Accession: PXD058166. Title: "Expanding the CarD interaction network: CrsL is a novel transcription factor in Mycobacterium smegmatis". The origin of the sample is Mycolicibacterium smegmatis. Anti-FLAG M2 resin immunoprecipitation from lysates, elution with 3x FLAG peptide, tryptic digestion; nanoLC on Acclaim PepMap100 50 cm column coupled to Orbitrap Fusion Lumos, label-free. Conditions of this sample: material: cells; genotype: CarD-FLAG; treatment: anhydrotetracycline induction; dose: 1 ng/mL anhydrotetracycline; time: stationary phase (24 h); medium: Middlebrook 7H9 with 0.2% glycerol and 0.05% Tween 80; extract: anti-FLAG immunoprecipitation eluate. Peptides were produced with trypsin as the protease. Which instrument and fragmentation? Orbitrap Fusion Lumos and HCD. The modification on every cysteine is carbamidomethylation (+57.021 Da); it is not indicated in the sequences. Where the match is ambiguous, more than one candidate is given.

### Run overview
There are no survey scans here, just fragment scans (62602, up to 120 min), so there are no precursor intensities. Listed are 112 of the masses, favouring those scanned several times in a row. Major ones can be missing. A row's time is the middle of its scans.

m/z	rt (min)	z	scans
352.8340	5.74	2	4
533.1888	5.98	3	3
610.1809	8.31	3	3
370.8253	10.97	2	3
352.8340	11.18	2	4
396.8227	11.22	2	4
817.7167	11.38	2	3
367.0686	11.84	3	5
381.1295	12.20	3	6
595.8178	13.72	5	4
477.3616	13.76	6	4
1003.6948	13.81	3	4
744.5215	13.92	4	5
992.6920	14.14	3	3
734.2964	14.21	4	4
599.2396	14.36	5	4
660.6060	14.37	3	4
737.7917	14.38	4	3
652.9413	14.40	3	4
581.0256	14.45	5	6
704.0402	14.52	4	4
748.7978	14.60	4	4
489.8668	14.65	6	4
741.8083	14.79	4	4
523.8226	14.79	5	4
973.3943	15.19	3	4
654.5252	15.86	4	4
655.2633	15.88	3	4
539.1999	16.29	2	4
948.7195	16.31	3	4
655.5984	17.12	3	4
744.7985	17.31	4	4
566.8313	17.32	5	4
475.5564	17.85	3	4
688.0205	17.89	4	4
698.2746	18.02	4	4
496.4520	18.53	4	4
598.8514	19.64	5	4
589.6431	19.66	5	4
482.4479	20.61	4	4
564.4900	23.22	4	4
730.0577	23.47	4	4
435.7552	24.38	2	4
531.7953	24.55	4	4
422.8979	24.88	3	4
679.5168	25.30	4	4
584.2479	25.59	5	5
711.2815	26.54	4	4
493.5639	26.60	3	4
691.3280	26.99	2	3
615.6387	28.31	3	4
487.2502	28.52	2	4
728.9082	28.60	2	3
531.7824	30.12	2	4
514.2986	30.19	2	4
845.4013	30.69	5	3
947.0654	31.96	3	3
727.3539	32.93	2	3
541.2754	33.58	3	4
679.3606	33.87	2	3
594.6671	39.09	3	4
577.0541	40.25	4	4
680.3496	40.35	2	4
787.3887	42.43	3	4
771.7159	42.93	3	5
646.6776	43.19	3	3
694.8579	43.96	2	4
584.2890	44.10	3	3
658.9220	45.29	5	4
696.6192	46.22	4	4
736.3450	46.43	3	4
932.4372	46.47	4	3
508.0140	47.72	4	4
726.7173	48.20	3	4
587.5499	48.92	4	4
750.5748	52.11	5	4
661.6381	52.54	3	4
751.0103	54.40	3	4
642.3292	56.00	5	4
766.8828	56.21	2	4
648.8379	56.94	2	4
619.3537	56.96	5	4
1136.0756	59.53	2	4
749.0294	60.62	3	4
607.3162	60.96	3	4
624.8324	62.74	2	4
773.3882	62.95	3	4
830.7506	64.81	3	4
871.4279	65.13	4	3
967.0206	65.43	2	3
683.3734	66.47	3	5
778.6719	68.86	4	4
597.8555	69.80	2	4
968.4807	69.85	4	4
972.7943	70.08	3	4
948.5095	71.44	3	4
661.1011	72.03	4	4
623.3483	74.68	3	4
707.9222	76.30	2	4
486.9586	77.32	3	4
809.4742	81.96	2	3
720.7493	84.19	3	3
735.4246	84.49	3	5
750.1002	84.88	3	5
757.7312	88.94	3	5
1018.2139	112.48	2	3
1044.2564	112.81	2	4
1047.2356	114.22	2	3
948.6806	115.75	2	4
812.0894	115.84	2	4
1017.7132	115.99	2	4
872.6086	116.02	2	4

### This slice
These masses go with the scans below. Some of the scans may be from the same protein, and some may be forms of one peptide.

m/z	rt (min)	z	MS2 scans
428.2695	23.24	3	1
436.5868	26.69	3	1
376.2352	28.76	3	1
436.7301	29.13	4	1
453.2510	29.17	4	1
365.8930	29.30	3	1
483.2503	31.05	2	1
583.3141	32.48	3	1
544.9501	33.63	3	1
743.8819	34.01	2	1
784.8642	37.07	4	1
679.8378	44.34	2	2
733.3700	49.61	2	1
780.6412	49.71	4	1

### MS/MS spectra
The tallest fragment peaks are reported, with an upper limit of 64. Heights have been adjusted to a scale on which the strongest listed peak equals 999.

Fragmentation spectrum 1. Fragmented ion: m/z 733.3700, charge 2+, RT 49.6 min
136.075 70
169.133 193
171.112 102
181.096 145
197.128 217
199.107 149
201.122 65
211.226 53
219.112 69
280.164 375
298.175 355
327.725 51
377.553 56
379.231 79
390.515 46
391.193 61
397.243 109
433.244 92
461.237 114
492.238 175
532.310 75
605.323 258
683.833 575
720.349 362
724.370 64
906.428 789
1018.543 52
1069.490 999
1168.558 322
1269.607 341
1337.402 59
Candidate: VPTVYWDLTSER
Estimated probability: 99%
Next best: none close
Fragment annotation: 136.075 is imm Y | 169.133 is a2 | 171.112 is internal-PT-CO | 181.096 is internal-PT-H2O | 197.128 is b2 | 199.107 is internal-PT | 201.122 is internal-TV | 280.164 is b3-H2O | 298.175 is b3 | 379.231 is b4-H2O | 391.193 is y3 | 397.243 is b4 | 461.237 is internal-PTVY | 492.238 is y4 | 605.323 is y5 | 683.833 is y11++ | 720.349 is y6 | 906.428 is y7 | 1069.490 is y8 | 1168.558 is y9 | 1269.607 is y10

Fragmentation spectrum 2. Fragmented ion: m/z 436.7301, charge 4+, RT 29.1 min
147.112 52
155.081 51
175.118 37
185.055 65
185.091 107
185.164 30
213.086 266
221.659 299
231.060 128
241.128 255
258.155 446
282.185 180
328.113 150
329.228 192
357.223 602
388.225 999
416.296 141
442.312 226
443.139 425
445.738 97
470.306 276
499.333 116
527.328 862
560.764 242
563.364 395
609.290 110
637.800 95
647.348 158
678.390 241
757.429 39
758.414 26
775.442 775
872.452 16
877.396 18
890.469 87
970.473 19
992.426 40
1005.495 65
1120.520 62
Candidate: TRVIGPDDDPDFLRK
Estimated probability: 99%
Next best: none close
Fragment annotation: 147.112 is y1 | 155.081 is internal-GP | 185.091 is internal-PD-CO | 213.086 is internal-PD | 231.060 is internal-DD | 241.128 is b2-NH3 | 258.155 is b2 | 282.185 is y4++ | 328.113 is internal-PDD | 329.228 is a3 | 357.223 is b3 | 388.225 is y6++ | 416.296 is y3 | 442.312 is a4 | 443.139 is internal-PDDD | 445.738 is y7++ | 470.306 is b4 | 499.333 is a5 | 527.328 is b5 | 560.764 is y9++ | 563.364 is y4 | 609.290 is y10++ | 637.800 is y11++ | 678.390 is y5 | 757.429 is y6-H2O | 758.414 is y6-NH3 | 775.442 is y6 | 872.452 is y7-H2O | 890.469 is y7 | 1005.495 is y8 | 1120.520 is y9

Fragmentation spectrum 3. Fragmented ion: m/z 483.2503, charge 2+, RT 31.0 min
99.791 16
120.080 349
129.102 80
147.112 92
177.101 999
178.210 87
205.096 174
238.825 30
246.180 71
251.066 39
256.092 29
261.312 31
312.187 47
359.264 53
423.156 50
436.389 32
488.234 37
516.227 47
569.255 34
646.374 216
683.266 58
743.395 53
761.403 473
Candidate: GFDGTELVK
Estimated probability: 99%
Next best: none close
Fragment annotation: 120.080 is imm F | 129.102 is y1-H2O | 147.112 is y1 | 177.101 is a2 | 205.096 is b2 | 246.180 is y2 | 359.264 is y3 | 646.374 is y6 | 743.395 is y7-H2O | 761.403 is y7

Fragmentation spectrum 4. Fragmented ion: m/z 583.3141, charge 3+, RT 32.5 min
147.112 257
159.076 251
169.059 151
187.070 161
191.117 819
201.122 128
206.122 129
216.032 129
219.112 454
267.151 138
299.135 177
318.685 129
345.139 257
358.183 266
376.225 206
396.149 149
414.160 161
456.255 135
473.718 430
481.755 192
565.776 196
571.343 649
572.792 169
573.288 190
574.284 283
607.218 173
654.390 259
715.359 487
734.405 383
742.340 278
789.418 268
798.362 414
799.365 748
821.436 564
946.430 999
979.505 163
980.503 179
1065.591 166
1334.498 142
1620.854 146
Candidate: GLLDRVPPANPDEVQK
Estimated probability: 90%
Next best: none close
Fragment annotation: 147.112 is y1 | 358.183 is y6++ | 376.225 is b7++ | 654.390 is b6 | 715.359 is y6 | 789.418 is y14++

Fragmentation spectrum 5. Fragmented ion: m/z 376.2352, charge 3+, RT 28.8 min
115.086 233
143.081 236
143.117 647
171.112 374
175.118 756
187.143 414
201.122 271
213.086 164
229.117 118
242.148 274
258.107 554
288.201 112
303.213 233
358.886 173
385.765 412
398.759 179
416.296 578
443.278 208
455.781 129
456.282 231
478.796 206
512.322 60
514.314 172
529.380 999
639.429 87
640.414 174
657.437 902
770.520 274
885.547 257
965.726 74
Candidate: VAADLQILKR
Estimated probability: 99%
Next best: none close
Fragment annotation: 115.086 is internal-AA-CO | 143.081 is internal-AA | 143.117 is a2 | 171.112 is b2 | 175.118 is y1 | 201.122 is internal-DL-CO | 229.117 is internal-DL | 242.148 is b3 | 258.107 is internal-AAD | 303.213 is y2 | 385.765 is y6++ | 416.296 is y3 | 443.278 is y7++ | 478.796 is y8++ | 514.314 is y9++ | 529.380 is y4 | 640.414 is y5-NH3 | 657.437 is y5 | 770.520 is y6 | 885.547 is y7

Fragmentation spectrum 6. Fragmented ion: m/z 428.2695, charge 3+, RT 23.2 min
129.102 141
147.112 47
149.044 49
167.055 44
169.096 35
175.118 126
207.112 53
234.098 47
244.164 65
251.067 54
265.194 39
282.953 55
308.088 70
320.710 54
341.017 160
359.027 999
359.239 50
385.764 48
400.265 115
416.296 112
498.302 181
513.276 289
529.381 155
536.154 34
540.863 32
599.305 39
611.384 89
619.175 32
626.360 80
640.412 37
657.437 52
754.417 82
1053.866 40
Relative to scan 5, this peptide measures about 156.10 Da heavier. The peaks in common include that scan's y1, y3, y4, y5 and y6++.
Candidate: RVAADLQILKR
Estimated probability: 99%
Next best: none close
Fragment annotation: 175.118 is y1 | 265.194 is y4++ | 320.710 is y5-NH3++ | 385.764 is y6++ | 416.296 is y3 | 513.276 is b5 | 529.381 is y4 | 626.360 is b6 | 640.412 is y5-NH3 | 657.437 is y5 | 754.417 is b7

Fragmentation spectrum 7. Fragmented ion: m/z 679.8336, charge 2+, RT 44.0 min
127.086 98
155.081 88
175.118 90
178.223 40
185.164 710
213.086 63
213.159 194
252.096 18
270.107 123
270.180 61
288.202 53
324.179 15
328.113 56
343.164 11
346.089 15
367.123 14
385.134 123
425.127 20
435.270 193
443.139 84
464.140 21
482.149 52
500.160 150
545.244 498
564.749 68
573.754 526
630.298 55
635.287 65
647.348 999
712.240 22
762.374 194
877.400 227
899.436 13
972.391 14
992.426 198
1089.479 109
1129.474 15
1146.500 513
Candidate: VIGPDDDPDFLR
Estimated probability: 99%
Next best: none close
Fragment annotation: 127.086 is internal-GP-CO | 155.081 is internal-GP | 175.118 is y1 | 185.164 is a2 | 213.086 is internal-PD | 213.159 is b2 | 270.107 is internal-GPD | 270.180 is b3 | 288.202 is y2 | 328.113 is internal-PDD | 346.089 is internal-DDD | 385.134 is internal-GPDD | 435.270 is y3 | 443.139 is internal-PDDD | 545.244 is y9++ | 564.749 is y10-H2O++ | 573.754 is y10++ | 630.298 is y11++ | 647.348 is y5 | 762.374 is y6 | 877.400 is y7 | 992.426 is y8 | 1089.479 is y9 | 1129.474 is y10-NH3 | 1146.500 is y10

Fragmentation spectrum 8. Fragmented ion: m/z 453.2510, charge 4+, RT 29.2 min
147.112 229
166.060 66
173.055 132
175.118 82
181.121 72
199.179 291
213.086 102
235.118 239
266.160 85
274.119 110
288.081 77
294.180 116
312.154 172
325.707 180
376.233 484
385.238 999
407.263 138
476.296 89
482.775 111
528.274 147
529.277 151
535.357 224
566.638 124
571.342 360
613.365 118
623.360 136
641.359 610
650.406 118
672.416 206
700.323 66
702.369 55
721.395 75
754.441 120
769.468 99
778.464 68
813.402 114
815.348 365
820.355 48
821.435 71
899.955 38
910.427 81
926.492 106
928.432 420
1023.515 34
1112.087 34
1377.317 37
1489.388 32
Candidate: LIREELGDDPHKLFK
Estimated probability: 99%
Next best: none close
Fragment annotation: 147.112 is y1 | 173.055 is internal-GD | 199.179 is a2 | 213.086 is internal-DP | 235.118 is internal-PH | 266.160 is internal-HK | 288.081 is internal-GDD | 294.180 is y2 | 385.238 is y6++ | 407.263 is y3 | 476.296 is internal-PHKL | 528.274 is internal-IREE | 535.357 is y4 | 613.365 is a5 | 623.360 is internal-PHKLF | 641.359 is b5 | 672.416 is y5 | 702.369 is b12++ | 754.441 is b6 | 769.468 is y6 | 926.492 is b8 | 1023.515 is b9-H2O

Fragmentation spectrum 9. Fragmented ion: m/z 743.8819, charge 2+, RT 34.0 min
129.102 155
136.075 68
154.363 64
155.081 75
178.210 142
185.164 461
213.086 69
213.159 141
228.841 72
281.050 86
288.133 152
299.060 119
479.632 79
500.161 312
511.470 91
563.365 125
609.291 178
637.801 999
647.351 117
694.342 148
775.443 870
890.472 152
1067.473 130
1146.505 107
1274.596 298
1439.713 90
Compared with scan 7, the neutral mass is about 128.10 Da heavier. The peaks in common include that scan's b2. Shifted by that mass, divided by the ion's charge: scan 7's y3 to 563.365 (y4 here), y5 to 775.443 (y6 here), y6 to 890.472 (y7 here), y9++ to 609.291 (y10++ here), y10 to 1274.596 (y11 here).
Candidate: VIGPDDDPDFLRK
Estimated probability: 99%
Next best: none close
Fragment annotation: 129.102 is y1-H2O | 155.081 is internal-GP | 185.164 is a2 | 213.086 is internal-PD | 213.159 is b2 | 563.365 is y4 | 609.291 is y10++ | 637.801 is y11++ | 694.342 is y12++ | 775.443 is y6 | 890.472 is y7 | 1274.596 is y11

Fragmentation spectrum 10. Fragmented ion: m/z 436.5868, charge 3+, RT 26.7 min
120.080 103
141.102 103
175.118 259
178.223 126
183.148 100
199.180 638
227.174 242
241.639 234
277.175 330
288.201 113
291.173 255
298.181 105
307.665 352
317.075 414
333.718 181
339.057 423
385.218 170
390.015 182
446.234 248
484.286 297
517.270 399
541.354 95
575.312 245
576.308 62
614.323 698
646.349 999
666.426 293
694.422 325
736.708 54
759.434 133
Candidate: LDRVPLPAEAAR
Estimated probability: 99%
Next best: none close
Fragment annotation: 175.118 is y1 | 291.173 is b5++ | 307.665 is y6++ | 385.218 is b3 | 446.234 is y4 | 484.286 is b4 | 517.270 is y5 | 614.323 is y6 | 666.426 is a6 | 694.422 is b6

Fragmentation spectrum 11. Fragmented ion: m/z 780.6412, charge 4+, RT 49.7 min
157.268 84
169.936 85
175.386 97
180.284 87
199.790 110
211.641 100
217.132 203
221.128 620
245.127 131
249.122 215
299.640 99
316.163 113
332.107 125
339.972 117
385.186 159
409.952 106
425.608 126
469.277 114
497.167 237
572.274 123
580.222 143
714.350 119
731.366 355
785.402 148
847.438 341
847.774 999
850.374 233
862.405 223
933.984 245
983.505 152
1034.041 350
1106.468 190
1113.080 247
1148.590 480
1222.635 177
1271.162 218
Candidate: TFDDTPFASASIAQVHYATLHSGEEVVVK
Estimated probability: 90%
Next best: none close
Fragment annotation: 221.128 is a2 | 249.122 is b2 | 316.163 is internal-PFA | 332.107 is internal-DDT | 580.222 is b5 | 847.438 is y24+++ | 847.774 is y24+++ isotope | 933.984 is y17++ | 983.505 is y9 | 1034.041 is y19++ | 1113.080 is y21++ | 1148.590 is y22++
Another precursor seems to contribute: M(+15.99)PSAVGYQPTLADEMGELQER [z=3] - 731.366 is y6 | 850.374 is b8 | 862.405 is y7 | 1106.468 is y9

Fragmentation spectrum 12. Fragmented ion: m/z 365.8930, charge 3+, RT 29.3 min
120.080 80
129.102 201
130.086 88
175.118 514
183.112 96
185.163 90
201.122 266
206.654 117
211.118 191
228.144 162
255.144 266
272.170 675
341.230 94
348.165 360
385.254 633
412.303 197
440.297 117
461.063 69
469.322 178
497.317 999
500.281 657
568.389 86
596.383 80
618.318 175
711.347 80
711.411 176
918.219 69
Candidate: ARLVGVDLPR
Estimated probability: 99%
Next best: none close
Fragment annotation: 175.118 is y1 | 211.118 is b2-NH3 | 228.144 is b2 | 255.144 is y2-NH3 | 272.170 is y2 | 341.230 is b3 | 385.254 is y3 | 412.303 is a4 | 440.297 is b4 | 469.322 is a5 | 497.317 is b5 | 500.281 is y4 | 568.389 is a6 | 596.383 is b6 | 711.411 is b7

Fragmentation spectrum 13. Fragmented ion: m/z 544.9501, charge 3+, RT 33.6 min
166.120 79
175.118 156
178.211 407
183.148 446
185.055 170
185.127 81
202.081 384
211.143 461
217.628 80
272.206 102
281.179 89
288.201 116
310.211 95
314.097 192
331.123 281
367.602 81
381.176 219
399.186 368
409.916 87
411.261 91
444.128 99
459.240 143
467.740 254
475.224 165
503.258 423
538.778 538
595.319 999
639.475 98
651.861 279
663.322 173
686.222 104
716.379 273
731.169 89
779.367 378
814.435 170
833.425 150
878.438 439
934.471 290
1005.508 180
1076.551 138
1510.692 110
Candidate: SNEILAATGIDKNMR
Estimated probability: 99%
Next best: none close
Fragment annotation: 175.118 is y1 | 185.055 is b2-NH3 | 185.127 is internal-LA | 202.081 is b2 | 314.097 is b3-NH3 | 331.123 is b3 | 467.740 is y8++ | 503.258 is y9++ | 538.778 is y10++ | 595.319 is y11++ | 651.861 is y12++ | 663.322 is y5 | 716.379 is y13++ | 833.425 is y7 | 934.471 is y8 | 1005.508 is y9 | 1076.551 is y10

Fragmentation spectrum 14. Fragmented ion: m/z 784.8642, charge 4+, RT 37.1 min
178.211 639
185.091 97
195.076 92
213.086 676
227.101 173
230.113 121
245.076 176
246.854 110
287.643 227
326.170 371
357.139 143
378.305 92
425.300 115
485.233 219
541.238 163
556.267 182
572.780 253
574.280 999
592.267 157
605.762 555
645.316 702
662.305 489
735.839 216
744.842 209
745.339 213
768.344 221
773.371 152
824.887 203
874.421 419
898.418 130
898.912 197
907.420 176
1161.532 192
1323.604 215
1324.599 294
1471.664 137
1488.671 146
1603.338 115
Candidate: EHKEIDDVDEIPDIPETGTETQAPSGDKA
Estimated probability: 90%
Next best: none close
Fragment annotation: 185.091 is internal-PS | 213.086 is internal-PD | 227.101 is internal-PE | 230.113 is y5-H2O++ | 245.076 is internal-DE | 287.643 is y6++ | 326.170 is internal-IPD | 357.139 is internal-PSGD | 485.233 is internal-PSGDK | 541.238 is b9++ | 556.267 is y6-H2O | 574.280 is y6 | 605.762 is b10++ | 645.316 is y7 | 662.305 is b11++ | 735.839 is y15-H2O++ | 744.842 is y15++ | 745.339 is y15++ isotope | 768.344 is b13++ | 773.371 is y8 | 824.887 is b14++ | 874.421 is y9 | 898.418 is y18-H2O++ | 898.912 is y18-NH3++ | 907.420 is y18++ | 1161.532 is y12 | 1323.604 is b11 | 1324.599 is b11 isotope | 1488.671 is y15

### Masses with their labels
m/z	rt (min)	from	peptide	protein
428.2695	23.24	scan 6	RVAADLQILKR	Bbc-1 (I7FFZ0)
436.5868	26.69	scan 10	LDRVPLPAEAAR	Bbc-1 (I7FFZ0)
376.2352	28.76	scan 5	VAADLQILKR	Bbc-1 (I7FFZ0)
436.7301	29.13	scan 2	TRVIGPDDDPDFLRK	Uncharacterized protein (A0QR40)
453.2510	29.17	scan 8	LIREELGDDPHKLFK	Bbc-1 (I7FFZ0)
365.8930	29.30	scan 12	ARLVGVDLPR	rpsM
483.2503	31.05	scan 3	GFDGTELVK	Bbc-1 (I7FFZ0)
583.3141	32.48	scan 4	GLLDRVPPANPDEVQK	Bbc-1 (I7FFZ0)
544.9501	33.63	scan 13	SNEILAATGIDKNMR	rpsM
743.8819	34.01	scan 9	VIGPDDDPDFLRK	Uncharacterized protein (A0QR40)
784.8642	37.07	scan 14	EHKEIDDVDEIPDIPETGTETQAPSGDKA	Bbc-1 (I7FFZ0)
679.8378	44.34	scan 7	VIGPDDDPDFLR	Uncharacterized protein (A0QR40)
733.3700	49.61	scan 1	VPTVYWDLTSER	Bbc-1 (I7FFZ0)
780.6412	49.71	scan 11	TFDDTPFASASIAQVHYATLHSGEEVVVK	Bbc-1 (I7FFZ0)

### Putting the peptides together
- Scans 1, 3, 4, 5, 6, 8, 10, 11 and 14: 9 peptides of Bbc-1 (MSMEI_1315, I7FFZ0). These scans cover residues 16-27, 95-154, 163-173, 231-242, 264-272 and 445-473 of its 473 residues.
- Scans 2, 7 and 9: 3 peptides of Uncharacterized protein (MSMEG_0976, A0QR40). These scans cover residues 30-44 of its 54 residues.
- Scans 12 and 13: 2 peptides of Small ribosomal subunit protein uS13 (rpsM, A0QSL5). These scans cover residues 2-11 and 30-44 of its 124 residues.